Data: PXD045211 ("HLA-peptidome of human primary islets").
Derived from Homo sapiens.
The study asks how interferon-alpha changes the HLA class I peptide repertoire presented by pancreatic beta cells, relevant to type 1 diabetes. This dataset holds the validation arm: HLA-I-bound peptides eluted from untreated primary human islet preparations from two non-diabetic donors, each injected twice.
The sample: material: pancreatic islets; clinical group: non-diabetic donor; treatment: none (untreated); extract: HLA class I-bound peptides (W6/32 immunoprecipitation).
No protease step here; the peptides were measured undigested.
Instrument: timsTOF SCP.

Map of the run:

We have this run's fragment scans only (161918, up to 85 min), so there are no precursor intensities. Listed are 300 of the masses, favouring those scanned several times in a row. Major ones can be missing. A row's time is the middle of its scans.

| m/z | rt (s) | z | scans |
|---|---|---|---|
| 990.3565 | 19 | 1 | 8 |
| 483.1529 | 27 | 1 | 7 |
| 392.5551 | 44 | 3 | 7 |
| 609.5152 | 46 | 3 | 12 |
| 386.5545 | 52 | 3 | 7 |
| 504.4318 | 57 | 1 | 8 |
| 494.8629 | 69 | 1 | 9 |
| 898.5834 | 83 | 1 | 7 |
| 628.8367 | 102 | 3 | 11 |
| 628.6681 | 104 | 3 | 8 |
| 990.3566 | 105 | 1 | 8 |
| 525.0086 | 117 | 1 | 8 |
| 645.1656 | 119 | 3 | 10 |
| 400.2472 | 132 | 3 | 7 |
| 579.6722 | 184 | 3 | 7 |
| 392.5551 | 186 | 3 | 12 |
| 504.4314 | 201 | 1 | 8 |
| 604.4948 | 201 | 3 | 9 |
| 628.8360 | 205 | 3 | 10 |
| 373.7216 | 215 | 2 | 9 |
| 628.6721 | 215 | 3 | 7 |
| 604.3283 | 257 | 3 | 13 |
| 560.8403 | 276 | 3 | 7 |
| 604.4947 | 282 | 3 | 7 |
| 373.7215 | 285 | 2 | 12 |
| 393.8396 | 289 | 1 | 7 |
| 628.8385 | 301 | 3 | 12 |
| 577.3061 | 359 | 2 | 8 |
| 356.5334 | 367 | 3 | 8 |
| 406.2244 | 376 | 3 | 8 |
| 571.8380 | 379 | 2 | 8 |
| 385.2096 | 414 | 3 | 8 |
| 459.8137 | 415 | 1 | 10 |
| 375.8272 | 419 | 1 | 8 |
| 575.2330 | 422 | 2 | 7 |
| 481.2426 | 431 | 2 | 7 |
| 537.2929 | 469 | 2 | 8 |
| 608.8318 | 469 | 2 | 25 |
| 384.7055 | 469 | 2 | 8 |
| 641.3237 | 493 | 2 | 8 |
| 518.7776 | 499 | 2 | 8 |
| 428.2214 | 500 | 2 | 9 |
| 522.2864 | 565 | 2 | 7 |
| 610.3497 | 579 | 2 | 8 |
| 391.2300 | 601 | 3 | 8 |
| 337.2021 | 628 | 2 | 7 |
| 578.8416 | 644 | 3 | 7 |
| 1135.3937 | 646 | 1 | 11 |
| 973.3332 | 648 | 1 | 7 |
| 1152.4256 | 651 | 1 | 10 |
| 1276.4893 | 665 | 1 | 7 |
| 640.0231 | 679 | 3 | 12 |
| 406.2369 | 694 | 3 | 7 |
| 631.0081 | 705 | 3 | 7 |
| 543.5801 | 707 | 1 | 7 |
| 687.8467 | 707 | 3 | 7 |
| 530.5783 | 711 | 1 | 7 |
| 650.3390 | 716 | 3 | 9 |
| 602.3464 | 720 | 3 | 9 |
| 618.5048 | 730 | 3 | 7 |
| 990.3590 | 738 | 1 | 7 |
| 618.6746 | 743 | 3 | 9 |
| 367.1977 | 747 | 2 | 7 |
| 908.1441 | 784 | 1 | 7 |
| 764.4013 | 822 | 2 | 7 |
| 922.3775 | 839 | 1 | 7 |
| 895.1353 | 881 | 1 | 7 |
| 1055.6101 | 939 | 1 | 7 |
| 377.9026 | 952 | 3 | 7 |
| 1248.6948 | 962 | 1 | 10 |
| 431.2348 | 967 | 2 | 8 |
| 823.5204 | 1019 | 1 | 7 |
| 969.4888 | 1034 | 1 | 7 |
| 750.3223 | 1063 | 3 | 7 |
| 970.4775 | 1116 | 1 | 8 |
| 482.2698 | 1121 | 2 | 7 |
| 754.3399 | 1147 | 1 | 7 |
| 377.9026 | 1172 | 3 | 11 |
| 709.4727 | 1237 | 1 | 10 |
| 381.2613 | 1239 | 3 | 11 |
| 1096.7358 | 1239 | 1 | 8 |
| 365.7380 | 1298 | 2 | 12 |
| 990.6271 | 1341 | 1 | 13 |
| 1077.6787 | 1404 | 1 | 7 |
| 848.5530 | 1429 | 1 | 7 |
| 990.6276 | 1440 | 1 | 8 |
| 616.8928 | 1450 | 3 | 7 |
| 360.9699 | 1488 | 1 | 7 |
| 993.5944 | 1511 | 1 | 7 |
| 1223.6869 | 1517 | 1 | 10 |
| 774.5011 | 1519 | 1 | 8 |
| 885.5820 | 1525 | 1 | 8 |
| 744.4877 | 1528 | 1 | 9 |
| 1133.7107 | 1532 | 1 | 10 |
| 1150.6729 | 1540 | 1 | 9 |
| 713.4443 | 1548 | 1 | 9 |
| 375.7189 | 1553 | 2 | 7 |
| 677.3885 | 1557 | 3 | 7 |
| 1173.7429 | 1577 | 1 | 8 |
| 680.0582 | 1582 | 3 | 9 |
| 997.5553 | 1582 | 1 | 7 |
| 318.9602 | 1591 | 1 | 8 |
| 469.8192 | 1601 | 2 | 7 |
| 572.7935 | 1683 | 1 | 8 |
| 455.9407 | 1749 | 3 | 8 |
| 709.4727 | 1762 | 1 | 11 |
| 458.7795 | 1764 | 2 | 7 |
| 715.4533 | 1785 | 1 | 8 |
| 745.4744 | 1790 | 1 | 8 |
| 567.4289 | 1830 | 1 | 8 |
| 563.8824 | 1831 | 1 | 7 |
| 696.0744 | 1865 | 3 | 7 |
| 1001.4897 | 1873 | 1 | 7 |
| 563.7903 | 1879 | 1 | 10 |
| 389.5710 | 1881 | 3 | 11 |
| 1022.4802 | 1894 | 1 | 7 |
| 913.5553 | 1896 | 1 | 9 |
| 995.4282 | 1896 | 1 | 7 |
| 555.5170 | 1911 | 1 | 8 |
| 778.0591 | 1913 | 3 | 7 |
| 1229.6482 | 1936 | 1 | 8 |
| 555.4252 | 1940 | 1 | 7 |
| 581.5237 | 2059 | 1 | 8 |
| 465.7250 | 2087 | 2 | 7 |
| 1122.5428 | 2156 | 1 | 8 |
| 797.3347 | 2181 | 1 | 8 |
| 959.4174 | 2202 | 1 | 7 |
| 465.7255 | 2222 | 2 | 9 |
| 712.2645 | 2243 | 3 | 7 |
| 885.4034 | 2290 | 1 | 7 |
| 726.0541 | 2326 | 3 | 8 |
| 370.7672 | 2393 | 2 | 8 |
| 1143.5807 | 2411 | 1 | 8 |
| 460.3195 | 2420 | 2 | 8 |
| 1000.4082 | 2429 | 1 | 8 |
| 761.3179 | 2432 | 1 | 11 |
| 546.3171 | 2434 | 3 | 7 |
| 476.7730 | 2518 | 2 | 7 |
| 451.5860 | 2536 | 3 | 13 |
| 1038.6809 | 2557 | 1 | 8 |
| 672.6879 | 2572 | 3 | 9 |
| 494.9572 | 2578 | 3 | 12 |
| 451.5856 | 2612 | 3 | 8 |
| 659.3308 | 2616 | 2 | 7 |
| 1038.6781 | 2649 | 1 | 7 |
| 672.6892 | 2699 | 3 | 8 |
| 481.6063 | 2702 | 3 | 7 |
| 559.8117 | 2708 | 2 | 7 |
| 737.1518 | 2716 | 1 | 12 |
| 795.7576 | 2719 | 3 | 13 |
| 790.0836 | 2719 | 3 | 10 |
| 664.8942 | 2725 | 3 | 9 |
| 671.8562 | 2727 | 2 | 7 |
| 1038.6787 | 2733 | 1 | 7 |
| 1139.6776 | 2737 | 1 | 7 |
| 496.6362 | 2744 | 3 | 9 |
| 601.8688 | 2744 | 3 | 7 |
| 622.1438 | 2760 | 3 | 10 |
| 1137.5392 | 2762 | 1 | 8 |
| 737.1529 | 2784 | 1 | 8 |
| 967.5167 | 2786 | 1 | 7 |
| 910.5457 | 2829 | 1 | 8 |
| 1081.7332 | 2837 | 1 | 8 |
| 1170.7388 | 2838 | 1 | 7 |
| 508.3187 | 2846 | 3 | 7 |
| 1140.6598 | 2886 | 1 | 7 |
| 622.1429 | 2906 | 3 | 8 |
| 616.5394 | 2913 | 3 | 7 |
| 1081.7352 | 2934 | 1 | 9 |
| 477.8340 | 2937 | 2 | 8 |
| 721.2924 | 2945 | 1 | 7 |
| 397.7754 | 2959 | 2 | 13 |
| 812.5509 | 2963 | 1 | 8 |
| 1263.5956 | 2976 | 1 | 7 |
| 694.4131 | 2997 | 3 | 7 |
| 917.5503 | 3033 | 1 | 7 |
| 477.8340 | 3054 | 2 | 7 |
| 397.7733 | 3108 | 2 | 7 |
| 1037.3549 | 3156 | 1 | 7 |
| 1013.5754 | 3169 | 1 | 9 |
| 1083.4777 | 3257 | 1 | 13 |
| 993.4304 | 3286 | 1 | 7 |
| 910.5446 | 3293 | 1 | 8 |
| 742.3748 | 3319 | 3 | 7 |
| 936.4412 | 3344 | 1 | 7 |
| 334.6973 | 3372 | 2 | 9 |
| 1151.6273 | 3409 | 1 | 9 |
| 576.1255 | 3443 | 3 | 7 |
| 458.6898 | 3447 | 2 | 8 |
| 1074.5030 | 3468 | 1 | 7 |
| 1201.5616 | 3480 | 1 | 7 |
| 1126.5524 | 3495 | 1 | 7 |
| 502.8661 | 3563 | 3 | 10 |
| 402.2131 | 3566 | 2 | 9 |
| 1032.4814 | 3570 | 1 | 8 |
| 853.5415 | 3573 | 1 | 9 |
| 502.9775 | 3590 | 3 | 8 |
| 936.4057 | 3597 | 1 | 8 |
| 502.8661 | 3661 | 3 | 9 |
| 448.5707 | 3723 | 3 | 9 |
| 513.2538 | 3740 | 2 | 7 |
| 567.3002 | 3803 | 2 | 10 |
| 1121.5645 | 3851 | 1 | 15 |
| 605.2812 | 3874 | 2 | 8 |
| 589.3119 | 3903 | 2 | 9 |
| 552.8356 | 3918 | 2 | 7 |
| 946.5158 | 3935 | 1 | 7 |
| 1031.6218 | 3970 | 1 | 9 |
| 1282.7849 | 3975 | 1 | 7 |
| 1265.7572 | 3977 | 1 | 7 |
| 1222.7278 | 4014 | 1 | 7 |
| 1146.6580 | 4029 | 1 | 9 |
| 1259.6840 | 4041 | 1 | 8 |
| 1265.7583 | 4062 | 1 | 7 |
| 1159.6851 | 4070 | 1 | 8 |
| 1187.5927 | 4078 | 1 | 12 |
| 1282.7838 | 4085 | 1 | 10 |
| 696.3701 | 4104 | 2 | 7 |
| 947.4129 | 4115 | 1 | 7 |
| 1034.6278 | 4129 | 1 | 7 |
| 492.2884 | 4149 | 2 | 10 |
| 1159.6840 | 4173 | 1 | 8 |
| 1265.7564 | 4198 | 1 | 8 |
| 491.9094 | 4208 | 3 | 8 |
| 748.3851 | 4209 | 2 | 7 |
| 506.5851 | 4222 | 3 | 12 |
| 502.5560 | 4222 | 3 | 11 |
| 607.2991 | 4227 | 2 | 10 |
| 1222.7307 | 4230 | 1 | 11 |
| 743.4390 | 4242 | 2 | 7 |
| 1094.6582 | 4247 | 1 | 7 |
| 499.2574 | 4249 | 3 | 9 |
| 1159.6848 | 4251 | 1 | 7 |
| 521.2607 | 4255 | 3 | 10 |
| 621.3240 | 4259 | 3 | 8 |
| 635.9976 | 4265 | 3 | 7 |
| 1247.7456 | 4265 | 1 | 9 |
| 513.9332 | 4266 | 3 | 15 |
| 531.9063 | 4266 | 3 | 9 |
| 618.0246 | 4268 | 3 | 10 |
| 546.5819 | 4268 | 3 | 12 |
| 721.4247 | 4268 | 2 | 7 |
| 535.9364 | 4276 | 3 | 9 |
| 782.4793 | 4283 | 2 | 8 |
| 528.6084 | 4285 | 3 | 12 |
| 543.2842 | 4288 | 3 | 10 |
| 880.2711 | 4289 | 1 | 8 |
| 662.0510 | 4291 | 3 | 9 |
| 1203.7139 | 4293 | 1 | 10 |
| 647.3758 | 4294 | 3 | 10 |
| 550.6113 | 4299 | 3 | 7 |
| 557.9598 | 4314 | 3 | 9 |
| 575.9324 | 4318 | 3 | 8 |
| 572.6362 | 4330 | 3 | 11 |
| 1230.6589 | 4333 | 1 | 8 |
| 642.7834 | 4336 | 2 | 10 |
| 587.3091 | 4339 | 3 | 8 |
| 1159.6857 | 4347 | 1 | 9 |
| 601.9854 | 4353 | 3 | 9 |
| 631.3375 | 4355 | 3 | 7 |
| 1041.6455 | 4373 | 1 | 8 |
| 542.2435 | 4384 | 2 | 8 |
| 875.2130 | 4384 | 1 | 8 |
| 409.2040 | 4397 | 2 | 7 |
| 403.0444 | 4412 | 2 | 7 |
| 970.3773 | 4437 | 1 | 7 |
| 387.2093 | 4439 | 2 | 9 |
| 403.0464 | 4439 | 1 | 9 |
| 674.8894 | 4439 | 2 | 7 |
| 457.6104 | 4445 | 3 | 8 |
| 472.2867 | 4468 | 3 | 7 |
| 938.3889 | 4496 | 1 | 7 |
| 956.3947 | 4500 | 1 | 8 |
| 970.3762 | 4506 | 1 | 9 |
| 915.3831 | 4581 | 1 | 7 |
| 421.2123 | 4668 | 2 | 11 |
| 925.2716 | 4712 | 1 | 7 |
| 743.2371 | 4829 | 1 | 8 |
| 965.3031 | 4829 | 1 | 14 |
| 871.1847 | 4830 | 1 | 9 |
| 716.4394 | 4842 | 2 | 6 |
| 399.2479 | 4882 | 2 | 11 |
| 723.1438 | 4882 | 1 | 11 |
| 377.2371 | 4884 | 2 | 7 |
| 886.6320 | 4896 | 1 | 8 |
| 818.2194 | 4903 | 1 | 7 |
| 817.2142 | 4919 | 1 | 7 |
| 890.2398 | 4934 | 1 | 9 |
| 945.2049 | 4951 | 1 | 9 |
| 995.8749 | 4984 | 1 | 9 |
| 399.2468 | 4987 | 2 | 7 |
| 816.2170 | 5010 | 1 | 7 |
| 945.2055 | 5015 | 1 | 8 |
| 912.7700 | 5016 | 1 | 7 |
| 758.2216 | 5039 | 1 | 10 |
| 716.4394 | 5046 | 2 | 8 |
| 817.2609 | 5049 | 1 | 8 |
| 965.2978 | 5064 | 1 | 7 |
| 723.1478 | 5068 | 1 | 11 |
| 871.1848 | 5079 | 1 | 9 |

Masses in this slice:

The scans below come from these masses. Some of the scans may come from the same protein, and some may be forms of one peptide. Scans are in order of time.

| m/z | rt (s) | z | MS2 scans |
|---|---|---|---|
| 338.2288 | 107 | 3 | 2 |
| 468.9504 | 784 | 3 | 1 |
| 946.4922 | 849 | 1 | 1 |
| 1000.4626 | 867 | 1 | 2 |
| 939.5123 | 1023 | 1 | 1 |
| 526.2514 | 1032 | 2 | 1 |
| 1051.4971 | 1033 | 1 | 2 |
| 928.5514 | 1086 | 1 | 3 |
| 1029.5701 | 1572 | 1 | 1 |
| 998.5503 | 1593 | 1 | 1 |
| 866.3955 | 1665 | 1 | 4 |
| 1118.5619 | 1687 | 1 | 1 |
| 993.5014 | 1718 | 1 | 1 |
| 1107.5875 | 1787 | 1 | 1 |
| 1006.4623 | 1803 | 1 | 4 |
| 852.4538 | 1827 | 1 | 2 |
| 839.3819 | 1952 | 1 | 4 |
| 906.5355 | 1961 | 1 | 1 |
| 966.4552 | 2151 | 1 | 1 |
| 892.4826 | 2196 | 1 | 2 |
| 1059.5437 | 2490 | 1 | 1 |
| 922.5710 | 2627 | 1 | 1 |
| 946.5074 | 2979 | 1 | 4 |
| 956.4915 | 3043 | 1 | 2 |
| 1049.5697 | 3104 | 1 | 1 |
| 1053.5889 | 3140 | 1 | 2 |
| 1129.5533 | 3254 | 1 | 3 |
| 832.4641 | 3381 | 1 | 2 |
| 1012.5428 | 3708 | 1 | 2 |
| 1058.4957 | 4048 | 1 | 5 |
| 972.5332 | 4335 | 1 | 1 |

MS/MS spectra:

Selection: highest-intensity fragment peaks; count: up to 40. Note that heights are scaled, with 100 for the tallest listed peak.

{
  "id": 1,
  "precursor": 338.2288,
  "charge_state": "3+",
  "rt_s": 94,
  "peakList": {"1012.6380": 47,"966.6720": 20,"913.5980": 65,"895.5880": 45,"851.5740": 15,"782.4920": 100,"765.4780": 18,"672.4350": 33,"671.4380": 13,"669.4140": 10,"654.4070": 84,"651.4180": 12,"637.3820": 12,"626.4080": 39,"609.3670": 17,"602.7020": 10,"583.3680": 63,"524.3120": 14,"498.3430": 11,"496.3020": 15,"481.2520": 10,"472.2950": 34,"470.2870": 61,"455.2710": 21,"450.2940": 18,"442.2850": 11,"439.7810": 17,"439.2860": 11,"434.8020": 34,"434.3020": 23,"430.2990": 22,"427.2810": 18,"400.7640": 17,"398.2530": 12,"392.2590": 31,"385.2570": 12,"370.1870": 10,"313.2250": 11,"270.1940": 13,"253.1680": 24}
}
Peak labels:
y_4+: 430.2990
y_8++: 450.2940
b_2+: 270.1940
b_3+: 398.2530
b_4+: 455.2710
b_5+: 583.3680
b_6+: 654.4070
b_7+: 782.4920
b_8+: 895.5880
b_2-NH3+: 253.1680
b_6-NH3+: 637.3820
b_7-NH3+: 765.4780
b_8-H2O++: 439.2860
b_8-NH3++: 439.7810
a_4+: 427.2810
a_6+: 626.4080
internal AKL: 313.2250
internal GKAK: 385.2570
internal RQGK: 470.2870
Candidates, best first:
- IRQGKAKLV, very strong, 99%

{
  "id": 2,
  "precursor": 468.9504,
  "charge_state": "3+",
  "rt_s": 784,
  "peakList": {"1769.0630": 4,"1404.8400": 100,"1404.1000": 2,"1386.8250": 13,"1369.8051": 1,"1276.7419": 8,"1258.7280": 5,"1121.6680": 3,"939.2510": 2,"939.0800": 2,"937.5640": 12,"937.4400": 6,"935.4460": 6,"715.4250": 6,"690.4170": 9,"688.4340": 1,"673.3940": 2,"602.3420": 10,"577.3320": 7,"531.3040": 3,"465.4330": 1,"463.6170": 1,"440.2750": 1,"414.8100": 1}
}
Peak labels:
y_3+: 440.2750
y_4+: 577.3320
y_5+: 690.4170
b_4+: 531.3040
b_5+: 602.3420
b_6+: 715.4250
b_9+: 1121.6680
b_10+: 1258.7280
y_5-NH3+: 673.3940
p+: 1404.8400
Candidates, best first:
- RLFNAIIHRHK, very strong, 99%

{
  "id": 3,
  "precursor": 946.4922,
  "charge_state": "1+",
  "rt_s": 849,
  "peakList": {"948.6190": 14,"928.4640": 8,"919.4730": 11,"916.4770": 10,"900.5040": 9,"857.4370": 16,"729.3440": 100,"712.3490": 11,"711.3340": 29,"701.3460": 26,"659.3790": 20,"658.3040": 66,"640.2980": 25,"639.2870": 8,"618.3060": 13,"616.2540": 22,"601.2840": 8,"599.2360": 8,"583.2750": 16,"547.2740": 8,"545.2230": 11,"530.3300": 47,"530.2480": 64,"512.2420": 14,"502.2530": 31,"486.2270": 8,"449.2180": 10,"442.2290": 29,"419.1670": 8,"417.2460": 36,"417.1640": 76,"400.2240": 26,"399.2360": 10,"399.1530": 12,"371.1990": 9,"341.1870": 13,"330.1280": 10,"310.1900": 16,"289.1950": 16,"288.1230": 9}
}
Peak labels:
y_3+: 289.1950
y_4+: 417.2460
y_5+: 530.3300
y_6+: 659.3790
b_3+: 288.1230
b_4+: 417.1640
b_5+: 530.2480
b_6+: 658.3040
b_7+: 729.3440
b_8+: 857.4370
y_4-H2O+: 399.2360
y_4-NH3+: 400.2240
b_4-H2O+: 399.1530
b_5-H2O+: 512.2420
b_6-H2O+: 640.2980
b_7-H2O+: 711.3340
a_5+: 502.2530
a_7+: 701.3460
p-H2O+: 928.4640
internal EAE: 330.1280
internal EIQ: 371.1990
internal AEIQ: 442.2290
b_7-H2O+ isotope: 712.3490
Candidates, best first:
- SEAEIQAKA, very strong, 99%

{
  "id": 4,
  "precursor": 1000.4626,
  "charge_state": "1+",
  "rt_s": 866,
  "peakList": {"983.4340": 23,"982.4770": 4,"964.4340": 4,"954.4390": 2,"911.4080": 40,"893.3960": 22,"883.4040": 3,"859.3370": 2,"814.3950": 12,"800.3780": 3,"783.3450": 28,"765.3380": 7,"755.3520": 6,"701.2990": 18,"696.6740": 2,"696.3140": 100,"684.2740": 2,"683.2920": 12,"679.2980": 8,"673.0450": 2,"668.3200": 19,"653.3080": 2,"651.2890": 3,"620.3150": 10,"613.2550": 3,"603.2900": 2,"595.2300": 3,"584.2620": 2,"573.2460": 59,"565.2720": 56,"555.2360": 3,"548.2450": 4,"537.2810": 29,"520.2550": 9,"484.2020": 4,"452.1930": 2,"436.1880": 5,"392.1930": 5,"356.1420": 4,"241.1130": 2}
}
Peak labels:
y_4+: 436.1880
y_5+: 573.2460
y_6+: 701.2990
y_7+: 814.3950
b_5+: 565.2720
b_6+: 696.3140
b_7+: 783.3450
b_8+: 911.4080
y_5-H2O+: 555.2360
y_6-H2O+: 683.2920
y_6-NH3+: 684.2740
b_5-NH3+: 548.2450
b_6-NH3+: 679.2980
b_7-H2O+: 765.3380
b_8-H2O+: 893.3960
a_5+: 537.2810
a_6+: 668.3200
a_7+: 755.3520
a_8+: 883.4040
p-NH3+: 983.4340
internal HMS: 356.1420
internal QHMS: 484.2020
Candidates, best first:
- GEIQHMSQA, very strong, 99%

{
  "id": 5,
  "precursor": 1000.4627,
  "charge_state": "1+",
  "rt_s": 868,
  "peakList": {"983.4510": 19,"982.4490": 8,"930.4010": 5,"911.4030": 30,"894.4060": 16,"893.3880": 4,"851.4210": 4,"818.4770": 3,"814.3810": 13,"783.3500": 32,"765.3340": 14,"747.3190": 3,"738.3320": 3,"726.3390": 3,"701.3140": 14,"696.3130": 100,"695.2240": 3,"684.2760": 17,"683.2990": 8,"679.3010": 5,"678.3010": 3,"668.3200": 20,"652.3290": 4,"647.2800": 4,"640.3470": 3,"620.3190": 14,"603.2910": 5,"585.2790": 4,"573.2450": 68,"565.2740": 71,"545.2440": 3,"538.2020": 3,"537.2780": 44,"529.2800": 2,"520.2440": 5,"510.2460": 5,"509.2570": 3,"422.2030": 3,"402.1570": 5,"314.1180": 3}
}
The same precursor as scan 4 and at about the same time. Recurring here: that scan's b_5+, b_6+, b_7+, b_8+, y_5+ and y_7+.
Peak labels:
y_5+: 573.2450
y_7+: 814.3810
b_5+: 565.2740
b_6+: 696.3130
b_7+: 783.3500
b_8+: 911.4030
y_6-H2O+: 683.2990
y_6-NH3+: 684.2760
b_6-H2O+: 678.3010
b_7-H2O+: 765.3340
b_8-H2O+: 893.3880
a_5+: 537.2780
a_6+: 668.3200
p-H2O+: 982.4490
internal IQHM: 510.2460
Candidates, best first:
- GEIQHMSQA, very strong, 99%

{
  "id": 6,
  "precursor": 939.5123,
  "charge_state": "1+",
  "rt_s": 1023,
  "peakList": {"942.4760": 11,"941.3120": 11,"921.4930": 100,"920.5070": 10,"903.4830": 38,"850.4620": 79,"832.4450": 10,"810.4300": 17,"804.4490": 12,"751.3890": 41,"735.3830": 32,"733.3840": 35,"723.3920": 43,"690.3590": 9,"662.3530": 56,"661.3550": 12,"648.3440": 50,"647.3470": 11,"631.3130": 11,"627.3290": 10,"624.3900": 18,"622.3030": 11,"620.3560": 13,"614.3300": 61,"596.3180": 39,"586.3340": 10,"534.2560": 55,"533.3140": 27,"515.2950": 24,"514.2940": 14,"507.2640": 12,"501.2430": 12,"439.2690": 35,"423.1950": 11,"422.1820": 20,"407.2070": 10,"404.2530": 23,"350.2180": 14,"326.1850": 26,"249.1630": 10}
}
Peak labels:
y_3+: 326.1850
y_4+: 439.2690
y_6+: 624.3900
b_4+: 501.2430
b_5+: 614.3300
b_6+: 751.3890
b_7+: 850.4620
b_5-H2O+: 596.3180
b_6-H2O+: 733.3840
b_7-H2O+: 832.4450
a_5+: 586.3340
a_6+: 723.3920
p-H2O+: 921.4930
internal LHV: 350.2180
Candidates, best first:
- EWGKLHVA, very strong, 99%

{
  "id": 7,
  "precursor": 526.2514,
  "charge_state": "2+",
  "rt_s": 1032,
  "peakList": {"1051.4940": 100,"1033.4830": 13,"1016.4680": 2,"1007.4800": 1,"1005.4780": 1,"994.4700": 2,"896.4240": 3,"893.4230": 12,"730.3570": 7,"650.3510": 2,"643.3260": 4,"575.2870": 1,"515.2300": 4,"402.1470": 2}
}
Peak labels:
y_3+: 402.1470
y_4+: 515.2300
y_5+: 643.3260
y_6+: 730.3570
y_7+: 893.4230
y_8+: 994.4700
b_6+: 650.3510
b_8+: 896.4240
p+: 1051.4940
Candidates, best first:
- GTYSKIMDH, very strong, 99%

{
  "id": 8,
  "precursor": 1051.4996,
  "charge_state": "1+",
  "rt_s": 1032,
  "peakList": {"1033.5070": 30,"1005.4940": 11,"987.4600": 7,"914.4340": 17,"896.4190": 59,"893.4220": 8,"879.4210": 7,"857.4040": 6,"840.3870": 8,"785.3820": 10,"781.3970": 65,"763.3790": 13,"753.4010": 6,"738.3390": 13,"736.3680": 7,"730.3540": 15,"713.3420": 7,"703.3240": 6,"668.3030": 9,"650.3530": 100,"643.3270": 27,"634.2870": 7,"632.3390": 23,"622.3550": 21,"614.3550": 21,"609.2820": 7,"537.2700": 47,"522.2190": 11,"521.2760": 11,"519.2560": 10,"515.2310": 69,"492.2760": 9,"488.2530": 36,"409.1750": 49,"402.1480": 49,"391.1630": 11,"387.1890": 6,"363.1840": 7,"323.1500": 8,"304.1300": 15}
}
Same neutral mass as scan 7, at another charge and at about the same time. Shared peaks include that scan's b_6+, b_8+, y_3+, y_4+, y_5+, y_6+ and y_7+.
Peak labels:
y_3+: 402.1480
y_4+: 515.2310
y_5+: 643.3270
y_6+: 730.3540
y_7+: 893.4220
b_4+: 409.1750
b_5+: 537.2700
b_6+: 650.3530
b_7+: 781.3970
b_8+: 896.4190
y_6-NH3+: 713.3420
b_4-H2O+: 391.1630
b_5-H2O+: 519.2560
b_6-H2O+: 632.3390
b_7-H2O+: 763.3790
a_6+: 622.3550
a_7+: 753.4010
internal KIMD: 488.2530
Candidates, best first:
- GTYSKIMDH, very strong, 99%

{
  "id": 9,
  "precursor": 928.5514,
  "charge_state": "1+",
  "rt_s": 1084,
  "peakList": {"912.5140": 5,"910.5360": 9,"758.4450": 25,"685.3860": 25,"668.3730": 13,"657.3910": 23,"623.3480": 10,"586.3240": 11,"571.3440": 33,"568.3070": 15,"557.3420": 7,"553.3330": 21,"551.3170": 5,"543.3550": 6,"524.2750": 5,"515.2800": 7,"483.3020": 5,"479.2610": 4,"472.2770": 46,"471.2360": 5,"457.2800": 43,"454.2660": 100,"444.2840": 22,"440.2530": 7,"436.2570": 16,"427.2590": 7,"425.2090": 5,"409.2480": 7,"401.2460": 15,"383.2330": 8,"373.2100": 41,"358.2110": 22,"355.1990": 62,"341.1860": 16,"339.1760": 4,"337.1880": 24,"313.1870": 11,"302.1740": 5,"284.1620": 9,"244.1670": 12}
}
Peak labels:
y_2+: 244.1670
y_3+: 358.2110
y_4+: 457.2800
y_6+: 657.3910
y_7+: 758.4450
b_4+: 373.2100
b_5+: 472.2770
b_6+: 571.3440
b_7+: 685.3860
y_4-NH3+: 440.2530
b_4-H2O+: 355.1990
b_5-H2O+: 454.2660
b_6-H2O+: 553.3330
b_7-NH3+: 668.3730
a_5+: 444.2840
a_6+: 543.3550
p-H2O+: 910.5360
internal VTT-H2O: 284.1620
internal VTT: 302.1740
internal VVN: 313.1870
internal VTTV: 401.2460
Candidates, best first:
- AVTTVVNPK, very strong, 99%

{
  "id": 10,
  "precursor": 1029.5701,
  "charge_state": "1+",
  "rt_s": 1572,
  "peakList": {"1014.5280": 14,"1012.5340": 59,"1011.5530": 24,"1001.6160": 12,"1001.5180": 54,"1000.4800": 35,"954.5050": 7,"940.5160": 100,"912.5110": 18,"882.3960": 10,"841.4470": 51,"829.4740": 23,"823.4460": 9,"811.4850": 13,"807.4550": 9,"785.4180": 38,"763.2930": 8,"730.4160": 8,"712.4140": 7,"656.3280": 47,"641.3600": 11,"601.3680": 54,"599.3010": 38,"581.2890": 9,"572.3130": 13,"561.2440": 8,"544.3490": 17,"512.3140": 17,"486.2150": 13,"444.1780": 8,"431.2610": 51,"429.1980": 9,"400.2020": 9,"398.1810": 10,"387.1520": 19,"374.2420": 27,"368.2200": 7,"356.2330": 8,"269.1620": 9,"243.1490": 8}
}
Peak labels:
y_4+: 374.2420
y_5+: 431.2610
y_6+: 544.3490
y_7+: 601.3680
y_8+: 730.4160
y_9+: 829.4740
b_4+: 429.1980
b_5+: 486.2150
b_6+: 599.3010
b_7+: 656.3280
b_9+: 841.4470
b_10+: 940.5160
y_4-H2O+: 356.2330
y_8-H2O+: 712.4140
y_9-H2O+: 811.4850
b_6-H2O+: 581.2890
b_9-H2O+: 823.4460
a_10+: 912.5110
p-H2O+: 1011.5530
p-NH3+: 1012.5340
internal GKG: 243.1490
Candidates, best first:
- AEVEGLGKGVA, very strong, 99%

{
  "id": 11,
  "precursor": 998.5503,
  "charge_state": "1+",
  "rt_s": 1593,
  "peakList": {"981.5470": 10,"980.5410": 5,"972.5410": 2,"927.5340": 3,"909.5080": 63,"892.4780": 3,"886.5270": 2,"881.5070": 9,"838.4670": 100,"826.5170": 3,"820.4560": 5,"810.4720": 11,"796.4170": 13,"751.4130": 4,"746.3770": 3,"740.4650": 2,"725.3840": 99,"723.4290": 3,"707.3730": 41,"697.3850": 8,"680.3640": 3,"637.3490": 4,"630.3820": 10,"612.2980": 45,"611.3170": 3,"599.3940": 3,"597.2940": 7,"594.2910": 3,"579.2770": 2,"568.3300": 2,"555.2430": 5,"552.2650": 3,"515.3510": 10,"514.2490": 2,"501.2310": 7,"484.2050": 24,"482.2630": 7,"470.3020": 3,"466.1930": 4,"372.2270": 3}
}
Peak labels:
y_5+: 515.3510
y_6+: 630.3820
b_4+: 484.2050
b_5+: 612.2980
b_6+: 725.3840
b_7+: 838.4670
b_8+: 909.5080
y_7-H2O+: 740.4650
b_4-H2O+: 466.1930
b_5-H2O+: 594.2910
b_6-H2O+: 707.3730
b_7-H2O+: 820.4560
b_8-NH3+: 892.4780
a_6+: 697.3850
a_7+: 810.4720
a_8+: 881.5070
p-H2O+: 980.5410
internal KDK: 372.2270
internal DKLL: 470.3020
Candidates, best first:
- (pyro)-QEKDKLLAA, very strong, 99%

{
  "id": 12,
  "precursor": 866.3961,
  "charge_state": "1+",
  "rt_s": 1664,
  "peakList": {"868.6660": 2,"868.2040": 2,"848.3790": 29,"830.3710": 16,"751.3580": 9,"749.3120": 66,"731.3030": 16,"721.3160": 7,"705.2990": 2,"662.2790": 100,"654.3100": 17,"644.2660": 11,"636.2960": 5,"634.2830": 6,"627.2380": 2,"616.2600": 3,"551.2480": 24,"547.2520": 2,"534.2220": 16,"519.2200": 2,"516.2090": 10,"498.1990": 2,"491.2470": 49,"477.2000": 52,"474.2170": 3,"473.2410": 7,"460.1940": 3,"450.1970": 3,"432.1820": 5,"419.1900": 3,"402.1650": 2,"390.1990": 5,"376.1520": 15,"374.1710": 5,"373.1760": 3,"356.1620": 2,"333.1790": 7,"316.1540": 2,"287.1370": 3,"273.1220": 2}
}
Peak labels:
y_3+: 333.1790
y_4+: 390.1990
y_5+: 491.2470
y_6+: 654.3100
y_7+: 751.3580
b_3+: 376.1520
b_4+: 477.2000
b_5+: 534.2220
b_6+: 662.2790
b_7+: 749.3120
y_4-NH3+: 373.1760
y_5-H2O+: 473.2410
y_5-NH3+: 474.2170
y_6-H2O+: 636.2960
b_5-H2O+: 516.2090
b_6-H2O+: 644.2660
b_7-H2O+: 731.3030
a_6+: 634.2830
a_7+: 721.3160
p-H2O+: 848.3790
internal GQS: 273.1220
internal TGQ: 287.1370
internal TGQS: 374.1710
internal PYTG: 419.1900
internal YTGQ: 450.1970
internal PYTGQ: 547.2520
Candidates, best first:
- DPYTGQSV, very strong, 99%

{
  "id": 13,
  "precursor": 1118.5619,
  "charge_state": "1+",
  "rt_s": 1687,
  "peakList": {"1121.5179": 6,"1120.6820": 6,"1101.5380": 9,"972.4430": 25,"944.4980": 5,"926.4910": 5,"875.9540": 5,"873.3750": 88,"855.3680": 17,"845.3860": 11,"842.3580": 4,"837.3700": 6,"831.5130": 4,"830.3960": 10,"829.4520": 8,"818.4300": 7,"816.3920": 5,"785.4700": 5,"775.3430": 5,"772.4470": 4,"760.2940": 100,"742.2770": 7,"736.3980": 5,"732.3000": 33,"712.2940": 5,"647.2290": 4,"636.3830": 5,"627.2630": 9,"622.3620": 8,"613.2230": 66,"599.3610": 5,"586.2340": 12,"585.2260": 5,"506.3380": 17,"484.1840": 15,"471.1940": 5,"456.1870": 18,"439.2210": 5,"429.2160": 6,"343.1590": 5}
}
Peak labels:
y_4+: 506.3380
y_6+: 772.4470
y_7+: 829.4520
y_8+: 944.4980
b_5+: 484.1840
b_6+: 613.2230
b_7+: 760.2940
b_8+: 873.3750
b_9+: 972.4430
y_8-H2O+: 926.4910
b_7-H2O+: 742.2770
b_8-H2O+: 855.3680
a_5+: 456.1870
a_6+: 585.2260
a_7+: 732.3000
a_8+: 845.3860
p-NH3+: 1101.5380
internal GHEF: 471.1940
Candidates, best first:
- SSDGHEFIVK, very strong, 99%

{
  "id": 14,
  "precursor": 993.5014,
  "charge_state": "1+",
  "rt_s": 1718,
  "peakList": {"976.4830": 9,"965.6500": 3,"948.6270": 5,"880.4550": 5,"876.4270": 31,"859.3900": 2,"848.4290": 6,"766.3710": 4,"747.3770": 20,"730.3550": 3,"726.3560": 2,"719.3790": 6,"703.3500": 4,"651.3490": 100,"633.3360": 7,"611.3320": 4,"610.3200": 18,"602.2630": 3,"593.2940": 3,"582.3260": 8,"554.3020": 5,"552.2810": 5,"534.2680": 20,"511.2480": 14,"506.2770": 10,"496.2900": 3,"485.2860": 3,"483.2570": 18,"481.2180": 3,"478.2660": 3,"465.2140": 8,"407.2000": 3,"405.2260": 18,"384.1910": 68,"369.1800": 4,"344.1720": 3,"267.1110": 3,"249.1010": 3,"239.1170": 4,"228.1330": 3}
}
Peak labels:
y_3+: 384.1910
y_4+: 483.2570
y_5+: 554.3020
y_6+: 651.3490
y_7+: 766.3710
b_2+: 228.1330
b_5+: 511.2480
b_6+: 610.3200
b_7+: 747.3770
b_8+: 876.4270
y_6-H2O+: 633.3360
b_6-NH3+: 593.2940
b_7-NH3+: 730.3550
b_8-NH3+: 859.3900
a_6+: 582.3260
a_7+: 719.3790
a_8+: 848.4290
p-NH3+: 976.4830
internal HE-CO: 239.1170
internal HE-H2O: 249.1010
internal HE: 267.1110
internal PAVH: 405.2260
internal PAVHE: 534.2680
b_6+ isotope: 611.3320
Candidates, best first:
- NLDPAVHEV, very strong, 99%

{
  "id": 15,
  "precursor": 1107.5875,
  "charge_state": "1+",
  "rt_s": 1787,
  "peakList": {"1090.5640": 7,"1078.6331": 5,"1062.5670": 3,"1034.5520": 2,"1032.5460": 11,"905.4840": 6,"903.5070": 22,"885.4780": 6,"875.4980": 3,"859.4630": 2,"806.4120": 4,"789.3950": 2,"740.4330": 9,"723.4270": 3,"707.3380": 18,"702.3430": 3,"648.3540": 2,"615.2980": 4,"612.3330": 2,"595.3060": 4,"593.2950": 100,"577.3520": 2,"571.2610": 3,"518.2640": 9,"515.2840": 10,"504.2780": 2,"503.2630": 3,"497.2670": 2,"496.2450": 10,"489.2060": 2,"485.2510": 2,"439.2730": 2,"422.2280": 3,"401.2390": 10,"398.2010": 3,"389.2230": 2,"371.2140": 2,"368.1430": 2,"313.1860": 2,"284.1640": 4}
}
Peak labels:
y_3+: 368.1430
y_4+: 496.2450
y_5+: 593.2950
y_6+: 707.3380
y_7+: 806.4120
y_8+: 905.4840
b_4+: 401.2390
b_5+: 515.2840
b_6+: 612.3330
b_7+: 740.4330
b_8+: 903.5070
b_9+: 1032.5460
y_7-NH3+: 789.3950
b_5-H2O+: 497.2670
b_6-NH3+: 595.3060
b_7-NH3+: 723.4270
b_8-H2O+: 885.4780
a_8+: 875.4980
p-NH3+: 1090.5640
internal VVN: 313.1860
internal PKY: 389.2230
internal VNPK: 439.2730
internal NPKY: 503.2630
internal PKYE: 518.2640
Candidates, best first:
- TTVVNPKYEG, very strong, 99%

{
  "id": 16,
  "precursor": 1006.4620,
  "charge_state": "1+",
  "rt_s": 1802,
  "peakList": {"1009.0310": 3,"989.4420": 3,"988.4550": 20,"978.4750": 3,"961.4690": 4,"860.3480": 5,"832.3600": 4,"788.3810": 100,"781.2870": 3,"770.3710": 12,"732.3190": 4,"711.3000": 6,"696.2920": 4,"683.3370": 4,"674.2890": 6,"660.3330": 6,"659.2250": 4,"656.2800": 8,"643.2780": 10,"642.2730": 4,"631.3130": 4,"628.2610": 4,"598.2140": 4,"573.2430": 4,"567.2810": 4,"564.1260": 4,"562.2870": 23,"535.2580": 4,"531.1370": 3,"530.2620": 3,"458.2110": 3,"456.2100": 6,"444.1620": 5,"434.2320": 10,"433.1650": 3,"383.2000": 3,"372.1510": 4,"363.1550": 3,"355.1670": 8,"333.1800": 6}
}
Peak labels:
y_3+: 333.1800
y_4+: 434.2320
y_5+: 562.2870
y_7+: 788.3810
b_5+: 573.2430
b_6+: 674.2890
b_8+: 860.3480
y_7-H2O+: 770.3710
b_6-H2O+: 656.2800
a_8+: 832.3600
p-H2O+: 988.4550
p-NH3+: 989.4420
internal PEQ: 355.1670
internal PEQT: 456.2100
internal PEQTGE: 642.2730
Candidates, best first:
- SMPEQTGEK, very strong, 99%

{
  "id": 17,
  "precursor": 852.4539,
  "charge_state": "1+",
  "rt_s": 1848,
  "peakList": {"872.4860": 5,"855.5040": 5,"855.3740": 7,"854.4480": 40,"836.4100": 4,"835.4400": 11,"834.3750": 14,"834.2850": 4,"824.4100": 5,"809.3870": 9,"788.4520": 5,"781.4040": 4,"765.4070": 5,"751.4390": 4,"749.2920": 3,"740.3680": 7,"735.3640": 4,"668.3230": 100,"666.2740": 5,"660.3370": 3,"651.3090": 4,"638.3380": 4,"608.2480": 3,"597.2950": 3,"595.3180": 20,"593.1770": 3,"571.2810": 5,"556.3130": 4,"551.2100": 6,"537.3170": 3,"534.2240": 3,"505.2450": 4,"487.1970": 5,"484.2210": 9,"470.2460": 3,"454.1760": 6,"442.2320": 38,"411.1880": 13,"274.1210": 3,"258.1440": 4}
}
Peak labels:
y_3+: 258.1440
y_5+: 442.2320
y_6+: 571.2810
y_7+: 668.3230
y_8+: 781.4040
b_6+: 595.3180
p-NH3+: 835.4400
internal PEPS: 411.1880
Candidates, best first:
- ALPEPSPAA, very strong, 99%

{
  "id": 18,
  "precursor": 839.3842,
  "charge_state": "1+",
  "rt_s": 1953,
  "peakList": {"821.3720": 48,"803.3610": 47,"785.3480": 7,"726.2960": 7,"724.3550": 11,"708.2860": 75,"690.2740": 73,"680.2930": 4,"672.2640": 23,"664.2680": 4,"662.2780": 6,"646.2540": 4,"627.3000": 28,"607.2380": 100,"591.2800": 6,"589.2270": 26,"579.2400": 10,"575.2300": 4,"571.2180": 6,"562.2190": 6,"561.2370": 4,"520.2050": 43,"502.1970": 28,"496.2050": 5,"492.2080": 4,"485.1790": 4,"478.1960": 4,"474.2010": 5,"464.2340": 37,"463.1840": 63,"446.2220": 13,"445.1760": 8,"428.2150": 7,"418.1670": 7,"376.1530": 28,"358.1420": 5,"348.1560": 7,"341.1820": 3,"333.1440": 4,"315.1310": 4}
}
Peak labels:
y_5+: 464.2340
y_6+: 627.3000
y_7+: 724.3550
b_3+: 376.1530
b_4+: 463.1840
b_5+: 520.2050
b_6+: 607.2380
b_7+: 708.2860
y_5-H2O+: 446.2220
b_4-H2O+: 445.1760
b_5-H2O+: 502.1970
b_6-H2O+: 589.2270
b_7-H2O+: 690.2740
a_3+: 348.1560
a_5+: 492.2080
a_6+: 579.2400
a_7+: 680.2930
p-H2O+: 821.3720
internal SGST: 333.1440
Candidates, best first:
- DPYSGSTI, very strong, 99%

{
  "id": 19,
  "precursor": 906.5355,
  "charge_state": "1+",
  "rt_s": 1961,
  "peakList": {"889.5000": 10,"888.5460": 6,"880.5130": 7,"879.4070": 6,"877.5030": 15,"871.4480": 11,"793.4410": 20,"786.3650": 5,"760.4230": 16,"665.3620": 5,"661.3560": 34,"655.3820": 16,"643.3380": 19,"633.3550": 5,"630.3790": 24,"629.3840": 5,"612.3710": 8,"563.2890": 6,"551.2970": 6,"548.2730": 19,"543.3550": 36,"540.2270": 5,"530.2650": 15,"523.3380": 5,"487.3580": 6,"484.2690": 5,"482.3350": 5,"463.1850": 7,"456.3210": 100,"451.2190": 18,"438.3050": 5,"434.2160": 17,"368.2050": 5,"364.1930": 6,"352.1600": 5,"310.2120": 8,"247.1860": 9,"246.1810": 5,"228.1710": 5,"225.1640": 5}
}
Peak labels:
y_2+: 246.1810
y_4+: 456.3210
y_5+: 543.3550
y_6+: 630.3790
y_7+: 793.4410
b_3+: 364.1930
b_4+: 451.2190
b_5+: 548.2730
b_6+: 661.3560
b_7+: 760.4230
y_2-H2O+: 228.1710
y_4-H2O+: 438.3050
y_6-H2O+: 612.3710
b_5-H2O+: 530.2650
b_6-H2O+: 643.3380
a_6+: 633.3550
p-NH3+: 889.5000
internal PIV: 310.2120
Candidates, best first:
- LYSSPIVK, very strong, 99%

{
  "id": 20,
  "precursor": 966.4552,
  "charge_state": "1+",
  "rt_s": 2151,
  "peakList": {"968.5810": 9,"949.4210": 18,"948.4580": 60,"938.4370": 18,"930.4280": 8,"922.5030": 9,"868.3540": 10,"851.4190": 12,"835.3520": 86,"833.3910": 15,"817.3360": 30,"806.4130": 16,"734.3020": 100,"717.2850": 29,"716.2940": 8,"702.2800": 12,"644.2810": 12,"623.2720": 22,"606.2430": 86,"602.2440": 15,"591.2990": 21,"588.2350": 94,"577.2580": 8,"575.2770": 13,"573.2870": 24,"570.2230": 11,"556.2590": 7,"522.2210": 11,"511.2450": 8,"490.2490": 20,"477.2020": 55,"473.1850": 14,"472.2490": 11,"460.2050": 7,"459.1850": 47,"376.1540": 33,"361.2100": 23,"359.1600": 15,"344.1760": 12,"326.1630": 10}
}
Peak labels:
y_3+: 361.2100
y_4+: 490.2490
y_5+: 591.2990
y_7+: 851.4190
b_3+: 376.1540
b_4+: 477.2020
b_5+: 606.2430
b_6+: 734.3020
b_7+: 835.3520
y_4-H2O+: 472.2490
y_5-H2O+: 573.2870
b_4-H2O+: 459.1850
b_5-H2O+: 588.2350
b_6-H2O+: 716.2940
b_7-H2O+: 817.3360
p-NH3+: 949.4210
internal TEQ: 359.1600
internal TEQT: 460.2050
internal YTEQ: 522.2210
Candidates, best first:
- DPYTEQTI, very strong, 99%

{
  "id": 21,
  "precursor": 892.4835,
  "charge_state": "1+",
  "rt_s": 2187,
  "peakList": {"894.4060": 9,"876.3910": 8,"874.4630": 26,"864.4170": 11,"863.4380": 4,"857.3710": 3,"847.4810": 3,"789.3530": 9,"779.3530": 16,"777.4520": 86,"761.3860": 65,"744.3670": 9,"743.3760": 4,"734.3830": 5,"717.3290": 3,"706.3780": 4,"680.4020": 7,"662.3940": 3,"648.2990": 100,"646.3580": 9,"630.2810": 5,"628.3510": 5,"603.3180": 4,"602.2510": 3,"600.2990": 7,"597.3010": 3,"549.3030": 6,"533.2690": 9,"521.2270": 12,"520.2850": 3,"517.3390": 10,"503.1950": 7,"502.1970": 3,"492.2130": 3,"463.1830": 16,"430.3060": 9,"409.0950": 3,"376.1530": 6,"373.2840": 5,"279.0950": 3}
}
Peak labels:
y_3+: 373.2840
y_4+: 430.3060
y_5+: 517.3390
y_6+: 680.4020
y_7+: 777.4520
b_3+: 376.1530
b_4+: 463.1830
b_6+: 648.2990
b_7+: 761.3860
y_6-H2O+: 662.3940
b_5-H2O+: 502.1970
b_7-H2O+: 743.3760
b_7-NH3+: 744.3670
p-H2O+: 874.4630
internal PYSGK: 533.2690
internal PYSGKL: 646.3580
Candidates, best first:
- DPYSGKLI, very strong, 99%

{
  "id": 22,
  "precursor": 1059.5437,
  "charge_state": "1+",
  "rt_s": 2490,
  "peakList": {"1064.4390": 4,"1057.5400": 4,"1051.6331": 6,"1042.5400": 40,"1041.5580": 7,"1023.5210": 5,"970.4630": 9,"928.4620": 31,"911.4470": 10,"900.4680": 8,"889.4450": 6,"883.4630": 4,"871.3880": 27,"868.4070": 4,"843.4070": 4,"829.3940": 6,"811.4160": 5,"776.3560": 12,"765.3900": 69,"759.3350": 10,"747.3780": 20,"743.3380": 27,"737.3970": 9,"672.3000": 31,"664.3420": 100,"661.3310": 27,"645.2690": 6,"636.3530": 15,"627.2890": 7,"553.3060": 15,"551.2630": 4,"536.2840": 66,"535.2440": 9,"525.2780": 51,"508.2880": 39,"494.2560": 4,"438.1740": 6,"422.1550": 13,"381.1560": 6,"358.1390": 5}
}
Peak labels:
y_5+: 661.3310
y_6+: 776.3560
y_7+: 889.4450
b_5+: 536.2840
b_6+: 664.3420
b_7+: 765.3900
b_8+: 928.4620
y_6-NH3+: 759.3350
b_7-H2O+: 747.3780
a_5+: 508.2880
a_6+: 636.3530
a_7+: 737.3970
a_8+: 900.4680
internal DHQ: 381.1560
Candidates, best first:
- GLIDHQTYL, very strong, 99%

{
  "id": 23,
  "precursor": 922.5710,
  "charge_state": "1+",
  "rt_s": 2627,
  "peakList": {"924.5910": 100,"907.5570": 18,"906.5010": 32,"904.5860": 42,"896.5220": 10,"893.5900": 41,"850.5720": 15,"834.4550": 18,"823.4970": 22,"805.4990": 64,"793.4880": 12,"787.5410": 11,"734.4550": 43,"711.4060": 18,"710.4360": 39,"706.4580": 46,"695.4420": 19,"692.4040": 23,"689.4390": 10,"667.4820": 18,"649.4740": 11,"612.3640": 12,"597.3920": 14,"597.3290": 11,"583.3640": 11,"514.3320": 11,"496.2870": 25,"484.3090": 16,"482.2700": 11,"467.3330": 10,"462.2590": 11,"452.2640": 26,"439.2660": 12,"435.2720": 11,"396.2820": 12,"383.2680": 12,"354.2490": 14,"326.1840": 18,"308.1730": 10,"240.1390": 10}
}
Peak labels:
y_3+: 326.1840
y_4+: 439.2660
y_5+: 496.2870
y_6+: 597.3290
y_7+: 710.4360
y_8+: 823.4970
b_5+: 484.3090
b_6+: 597.3920
b_7+: 734.4550
b_8+: 805.4990
y_3-H2O+: 308.1730
y_7-H2O+: 692.4040
a_7+: 706.4580
p-H2O+: 904.5860
Candidates, best first:
- VLLTGLHAV, very strong, 99%

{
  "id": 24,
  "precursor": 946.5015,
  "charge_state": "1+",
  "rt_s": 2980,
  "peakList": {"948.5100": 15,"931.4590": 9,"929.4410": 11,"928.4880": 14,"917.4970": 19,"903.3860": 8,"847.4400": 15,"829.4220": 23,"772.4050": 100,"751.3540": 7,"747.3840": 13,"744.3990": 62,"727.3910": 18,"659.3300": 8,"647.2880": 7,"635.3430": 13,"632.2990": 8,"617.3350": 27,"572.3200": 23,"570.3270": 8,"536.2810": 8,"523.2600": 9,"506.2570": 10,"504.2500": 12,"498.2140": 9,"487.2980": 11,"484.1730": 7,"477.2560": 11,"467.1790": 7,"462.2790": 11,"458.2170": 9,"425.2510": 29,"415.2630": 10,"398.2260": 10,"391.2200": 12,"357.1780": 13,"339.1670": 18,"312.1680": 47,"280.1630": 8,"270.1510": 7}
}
Peak labels:
y_3+: 312.1680
y_4+: 425.2510
y_5+: 572.3200
b_6+: 635.3430
b_7+: 772.4050
b_8+: 829.4220
b_4-H2O+: 357.1780
b_5-H2O+: 504.2500
b_6-H2O+: 617.3350
a_7+: 744.3990
p-H2O+: 928.4880
internal FLH: 398.2260
Candidates, best first:
- SLSSFLHGV, very strong, 99%

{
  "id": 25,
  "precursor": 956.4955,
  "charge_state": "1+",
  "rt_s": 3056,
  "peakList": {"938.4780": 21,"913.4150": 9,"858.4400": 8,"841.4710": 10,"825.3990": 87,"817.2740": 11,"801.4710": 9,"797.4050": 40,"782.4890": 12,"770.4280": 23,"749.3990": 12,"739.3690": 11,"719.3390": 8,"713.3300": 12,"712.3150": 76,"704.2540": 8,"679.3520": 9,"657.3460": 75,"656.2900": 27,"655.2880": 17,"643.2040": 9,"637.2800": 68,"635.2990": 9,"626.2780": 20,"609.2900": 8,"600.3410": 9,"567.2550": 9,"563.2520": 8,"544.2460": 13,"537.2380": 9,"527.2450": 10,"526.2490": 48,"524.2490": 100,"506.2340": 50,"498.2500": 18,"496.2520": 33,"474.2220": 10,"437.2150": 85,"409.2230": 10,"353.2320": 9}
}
Peak labels:
y_6+: 657.3460
y_7+: 770.4280
y_8+: 841.4710
b_4+: 437.2150
b_5+: 524.2490
b_6+: 655.2880
b_7+: 712.3150
b_8+: 825.3990
b_5-H2O+: 506.2340
b_6-H2O+: 637.2800
a_4+: 409.2230
a_5+: 496.2520
a_8+: 797.4050
p-H2O+: 938.4780
b_7+ isotope: 713.3300
Candidates, best first:
- DAIHSMGLI, very strong, 99%

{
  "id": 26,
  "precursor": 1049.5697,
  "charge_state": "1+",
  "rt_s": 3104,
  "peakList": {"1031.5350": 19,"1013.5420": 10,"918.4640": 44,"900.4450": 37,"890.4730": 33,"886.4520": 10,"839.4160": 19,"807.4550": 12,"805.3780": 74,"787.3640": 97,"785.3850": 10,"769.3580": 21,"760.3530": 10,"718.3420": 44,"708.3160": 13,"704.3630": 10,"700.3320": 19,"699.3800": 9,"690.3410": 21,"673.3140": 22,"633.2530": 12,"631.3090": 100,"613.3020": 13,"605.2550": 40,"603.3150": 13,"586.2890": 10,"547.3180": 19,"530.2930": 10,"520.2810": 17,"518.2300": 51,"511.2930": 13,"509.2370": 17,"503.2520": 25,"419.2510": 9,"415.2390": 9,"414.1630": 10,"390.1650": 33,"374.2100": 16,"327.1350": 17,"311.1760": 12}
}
Peak labels:
y_4+: 419.2510
y_5+: 547.3180
y_7+: 839.4160
b_3+: 374.2100
b_4+: 503.2520
b_5+: 631.3090
b_6+: 718.3420
b_7+: 805.3780
b_8+: 918.4640
y_5-NH3+: 530.2930
b_5-H2O+: 613.3020
b_6-H2O+: 700.3320
b_7-H2O+: 787.3640
b_8-H2O+: 900.4450
a_5+: 603.3150
a_6+: 690.3410
a_8+: 890.4730
p-H2O+: 1031.5350
internal PYE: 390.1650
internal PYEQ: 518.2300
internal PYEQS: 605.2550
Candidates, best first:
- LPYEQSSLL, very strong, 99%

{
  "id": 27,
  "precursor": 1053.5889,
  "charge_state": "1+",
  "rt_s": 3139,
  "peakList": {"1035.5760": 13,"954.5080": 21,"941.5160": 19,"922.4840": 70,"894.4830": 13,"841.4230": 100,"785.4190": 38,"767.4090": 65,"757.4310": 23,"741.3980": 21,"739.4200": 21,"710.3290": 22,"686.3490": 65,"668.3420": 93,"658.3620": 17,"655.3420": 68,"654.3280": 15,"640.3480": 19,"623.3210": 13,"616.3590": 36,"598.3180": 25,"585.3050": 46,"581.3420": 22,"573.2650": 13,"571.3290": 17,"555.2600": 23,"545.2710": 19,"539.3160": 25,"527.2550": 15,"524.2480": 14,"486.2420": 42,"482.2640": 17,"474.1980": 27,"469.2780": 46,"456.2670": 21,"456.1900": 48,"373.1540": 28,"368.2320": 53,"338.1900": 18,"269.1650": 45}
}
Peak labels:
y_2+: 269.1650
y_3+: 368.2320
y_4+: 469.2780
y_5+: 598.3180
y_6+: 655.3420
y_7+: 841.4230
y_8+: 954.5080
b_4+: 456.2670
b_5+: 585.3050
b_6+: 686.3490
b_7+: 785.4190
b_8+: 922.4840
b_6-H2O+: 668.3420
b_7-H2O+: 767.4090
a_6+: 658.3620
a_7+: 757.4310
a_8+: 894.4830
p-H2O+: 1035.5760
internal WGE: 373.1540
internal WGET: 474.1980
internal LWGE: 486.2420
Candidates, best first:
- VLWGETVHL, very strong, 99%

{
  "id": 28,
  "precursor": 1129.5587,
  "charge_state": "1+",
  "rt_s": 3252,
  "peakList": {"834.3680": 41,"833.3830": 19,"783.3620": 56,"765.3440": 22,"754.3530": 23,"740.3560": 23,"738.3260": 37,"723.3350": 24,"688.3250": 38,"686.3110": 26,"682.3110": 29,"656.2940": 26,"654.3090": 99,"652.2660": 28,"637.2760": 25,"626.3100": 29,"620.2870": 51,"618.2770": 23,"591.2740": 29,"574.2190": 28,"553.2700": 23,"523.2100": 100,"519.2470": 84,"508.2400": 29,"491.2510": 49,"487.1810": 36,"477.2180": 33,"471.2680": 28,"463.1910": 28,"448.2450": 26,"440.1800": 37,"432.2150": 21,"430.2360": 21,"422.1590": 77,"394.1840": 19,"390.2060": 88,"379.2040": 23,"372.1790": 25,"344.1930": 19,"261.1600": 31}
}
Peak labels:
y_4+: 448.2450
y_6+: 740.3560
b_2+: 261.1600
b_3+: 390.2060
b_4+: 519.2470
b_5+: 682.3110
b_6+: 783.3620
y_4-H2O+: 430.2360
y_6-NH3+: 723.3350
b_6-H2O+: 765.3440
a_4+: 491.2510
a_5+: 654.3090
internal LEE: 372.1790
internal EEY: 422.1590
internal EEYT: 523.2100
Candidates, best first:
- FLEEYTSQL, very strong, 99%

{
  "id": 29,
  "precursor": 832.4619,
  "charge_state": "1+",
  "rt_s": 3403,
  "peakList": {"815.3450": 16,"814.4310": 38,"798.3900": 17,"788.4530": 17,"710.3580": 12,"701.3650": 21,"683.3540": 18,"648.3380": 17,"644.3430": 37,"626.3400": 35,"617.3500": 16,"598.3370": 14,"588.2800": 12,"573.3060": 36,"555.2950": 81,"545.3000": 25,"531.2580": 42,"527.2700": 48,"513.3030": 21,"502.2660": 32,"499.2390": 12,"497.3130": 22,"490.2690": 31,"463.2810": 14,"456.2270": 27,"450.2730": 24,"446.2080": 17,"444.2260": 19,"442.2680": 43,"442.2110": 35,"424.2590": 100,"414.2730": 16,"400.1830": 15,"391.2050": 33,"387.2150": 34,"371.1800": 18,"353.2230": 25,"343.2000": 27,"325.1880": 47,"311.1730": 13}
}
Peak labels:
y_4+: 391.2050
y_5+: 490.2690
y_7+: 648.3380
b_4+: 343.2000
b_5+: 442.2680
b_6+: 573.3060
b_7+: 644.3430
b_8+: 701.3650
b_4-H2O+: 325.1880
b_5-H2O+: 424.2590
b_6-H2O+: 555.2950
b_8-H2O+: 683.3540
a_5+: 414.2730
Candidates, best first:
- ALASVMAGL, very strong, 99%

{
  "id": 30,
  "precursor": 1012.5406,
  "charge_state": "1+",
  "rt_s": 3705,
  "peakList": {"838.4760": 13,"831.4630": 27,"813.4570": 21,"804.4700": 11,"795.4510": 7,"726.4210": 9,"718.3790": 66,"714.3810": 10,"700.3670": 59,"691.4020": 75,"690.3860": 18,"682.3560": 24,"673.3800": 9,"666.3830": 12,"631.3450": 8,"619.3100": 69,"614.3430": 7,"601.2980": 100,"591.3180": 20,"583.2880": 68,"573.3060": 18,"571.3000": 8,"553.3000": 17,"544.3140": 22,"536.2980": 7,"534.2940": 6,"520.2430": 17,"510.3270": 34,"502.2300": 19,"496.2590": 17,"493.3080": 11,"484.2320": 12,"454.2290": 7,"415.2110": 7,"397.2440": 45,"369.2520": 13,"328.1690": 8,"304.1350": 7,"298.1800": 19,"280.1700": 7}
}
Peak labels:
y_4+: 493.3080
y_6+: 691.4020
y_7+: 838.4760
b_5+: 520.2430
b_6+: 619.3100
b_7+: 718.3790
b_8+: 831.4630
b_5-H2O+: 502.2300
b_6-H2O+: 601.2980
b_7-H2O+: 700.3670
b_8-H2O+: 813.4570
a_6+: 591.3180
a_7+: 690.3860
internal PTV-H2O: 280.1700
internal PTV: 298.1800
internal PTVV: 397.2440
internal PTVVI: 510.3270
Candidates, best first:
- SSFPTVVIY, very strong, 99%

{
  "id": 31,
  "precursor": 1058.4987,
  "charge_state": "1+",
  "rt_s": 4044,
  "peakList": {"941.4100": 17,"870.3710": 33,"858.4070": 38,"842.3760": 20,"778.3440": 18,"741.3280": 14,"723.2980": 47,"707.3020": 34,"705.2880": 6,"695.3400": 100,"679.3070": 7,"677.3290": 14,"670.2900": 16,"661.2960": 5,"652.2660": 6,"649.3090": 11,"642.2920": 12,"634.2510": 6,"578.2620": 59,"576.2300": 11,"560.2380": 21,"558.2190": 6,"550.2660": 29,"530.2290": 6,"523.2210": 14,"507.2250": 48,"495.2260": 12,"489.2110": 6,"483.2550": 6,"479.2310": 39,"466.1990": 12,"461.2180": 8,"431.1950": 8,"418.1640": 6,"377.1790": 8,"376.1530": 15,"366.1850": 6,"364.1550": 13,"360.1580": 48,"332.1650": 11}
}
Peak labels:
y_4+: 483.2550
y_6+: 695.3400
y_7+: 858.4070
b_3+: 364.1550
b_4+: 461.2180
b_5+: 576.2300
b_6+: 723.2980
b_7+: 870.3710
b_8+: 941.4100
y_6-H2O+: 677.3290
b_5-H2O+: 558.2190
b_6-H2O+: 705.2880
a_7+: 842.3760
internal PDF: 360.1580
internal FFA: 366.1850
internal YPD: 376.1530
internal PDFF: 507.2250
internal YPDF: 523.2210
internal PDFFA: 578.2620
Candidates, best first:
- AEYPDFFAV, very strong, 99%

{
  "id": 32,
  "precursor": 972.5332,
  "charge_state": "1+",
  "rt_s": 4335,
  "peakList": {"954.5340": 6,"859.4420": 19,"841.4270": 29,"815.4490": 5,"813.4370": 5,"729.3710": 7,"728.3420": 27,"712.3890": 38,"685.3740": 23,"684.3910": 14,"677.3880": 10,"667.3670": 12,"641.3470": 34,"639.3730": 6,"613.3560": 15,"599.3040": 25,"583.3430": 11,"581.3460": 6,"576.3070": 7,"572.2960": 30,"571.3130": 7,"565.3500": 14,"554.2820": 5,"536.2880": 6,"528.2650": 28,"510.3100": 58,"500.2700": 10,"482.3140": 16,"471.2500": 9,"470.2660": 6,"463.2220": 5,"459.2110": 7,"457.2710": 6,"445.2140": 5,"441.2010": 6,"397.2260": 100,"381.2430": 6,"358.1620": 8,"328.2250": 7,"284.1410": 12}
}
Peak labels:
y_4+: 463.2220
y_5+: 576.3070
y_7+: 859.4420
b_3+: 397.2260
b_4+: 510.3100
b_5+: 641.3470
b_6+: 712.3890
b_7+: 841.4270
y_4-H2O+: 445.2140
a_4+: 482.3140
a_5+: 613.3560
a_6+: 684.3910
a_7+: 813.4370
internal PW: 284.1410
internal PWLM: 528.2650
internal PWLMA: 599.3040
internal PWLMAE: 728.3420
Candidates, best first:
- LPWLMAEI, very strong, 99%

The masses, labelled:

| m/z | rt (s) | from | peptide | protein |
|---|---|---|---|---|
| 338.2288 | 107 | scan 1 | IRQGKAKLV | RPL30 |
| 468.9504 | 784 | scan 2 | RLFNAIIHRHK | PLEC |
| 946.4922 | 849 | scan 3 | SEAEIQAKA | PLEC |
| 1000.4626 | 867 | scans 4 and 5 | GEIQHMSQA | CIZ1 |
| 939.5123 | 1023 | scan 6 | EWGKLHVA | PLEC |
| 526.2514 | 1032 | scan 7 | GTYSKIMDH | ROCK2 |
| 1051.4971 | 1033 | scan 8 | GTYSKIMDH | ROCK2 |
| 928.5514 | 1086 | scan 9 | AVTTVVNPK | ITGB1 |
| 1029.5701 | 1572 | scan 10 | AEVEGLGKGVA | PLEC |
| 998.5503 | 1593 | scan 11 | (pyro)-QEKDKLLAA | KTN1 |
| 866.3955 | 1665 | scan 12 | DPYTGQSV | PLEC |
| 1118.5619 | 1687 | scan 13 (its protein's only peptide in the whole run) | SSDGHEFIVK | ELOC (rests on one peptide) |
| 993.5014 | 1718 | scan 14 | NLDPAVHEV | GPN1 |
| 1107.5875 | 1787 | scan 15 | TTVVNPKYEG | ITGB1 |
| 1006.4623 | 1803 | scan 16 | SMPEQTGEK | RPL30 |
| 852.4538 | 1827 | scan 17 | ALPEPSPAA | PLEC |
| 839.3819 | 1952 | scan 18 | DPYSGSTI | PLEC |
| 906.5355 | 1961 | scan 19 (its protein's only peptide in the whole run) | LYSSPIVK | LIPE (rests on one peptide) |
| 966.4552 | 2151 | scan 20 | DPYTEQTI | PLEC |
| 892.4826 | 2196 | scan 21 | DPYSGKLI | PLEC |
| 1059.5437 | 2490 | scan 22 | GLIDHQTYL | PLEC |
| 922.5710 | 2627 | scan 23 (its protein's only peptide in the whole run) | VLLTGLHAV | YPEL2 (or a close relative) (rests on one peptide) |
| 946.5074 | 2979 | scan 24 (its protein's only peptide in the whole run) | SLSSFLHGV | ALS2 (rests on one peptide) |
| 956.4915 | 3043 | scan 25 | DAIHSMGLI | ROCK2 |
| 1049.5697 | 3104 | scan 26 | LPYEQSSLL | WASHC4 |
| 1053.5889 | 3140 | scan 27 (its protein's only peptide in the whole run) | VLWGETVHL | MAP3K8 (rests on one peptide) |
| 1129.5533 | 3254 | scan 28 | FLEEYTSQL | WASHC4 |
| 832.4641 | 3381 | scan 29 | ALASVMAGL | SLC7A2 |
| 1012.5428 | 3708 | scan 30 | SSFPTVVIY | GPN1 |
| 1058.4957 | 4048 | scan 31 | AEYPDFFAV | SLC7A2 |
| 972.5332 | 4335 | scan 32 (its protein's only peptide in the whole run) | LPWLMAEI | TBC1D4 (rests on one peptide) |

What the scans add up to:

- Scans 1 and 16: 2 peptides of Large ribosomal subunit protein eL30 (RPL30, P62888). These scans cover residues 38-46 and 107-115 of its 115 residues.
- Scans 2, 3, 6, 10, 12, 17, 18, 20, 21 and 22: 10 peptides of Plectin (PLEC, Q15149). These scans cover residues 328-338, 506-513, 1168-1178, 1189-1197, 1566-1574, 3244-3251, 3575-3582, 3910-3917, 4153-4160 and 4298-4306 of its 4684 residues.
- Scans 7, 8 and 25: 2 peptides of Rho-associated protein kinase 2 (ROCK2, O75116). These scans cover residues 203-211 and 301-309 of its 1388 residues.
- Scans 9 and 15: 2 peptides of Integrin beta-1 (ITGB1, P05556). These scans cover residues 786-797 of its 798 residues.
- Scans 14 and 30: 2 peptides of GPN-loop GTPase 1 (GPN1, Q9HCN4). These scans cover residues 54-62 and 145-153 of its 374 residues.
- Scans 26 and 28: 2 peptides of WASH complex subunit 4 (WASHC4, Q2M389). These scans cover residues 34-42 and 69-77 of its 1173 residues.
- Scans 29 and 31: 2 peptides of Cationic amino acid transporter 2 (SLC7A2, P52569). These scans cover residues 76-84 and 162-170 of its 658 residues.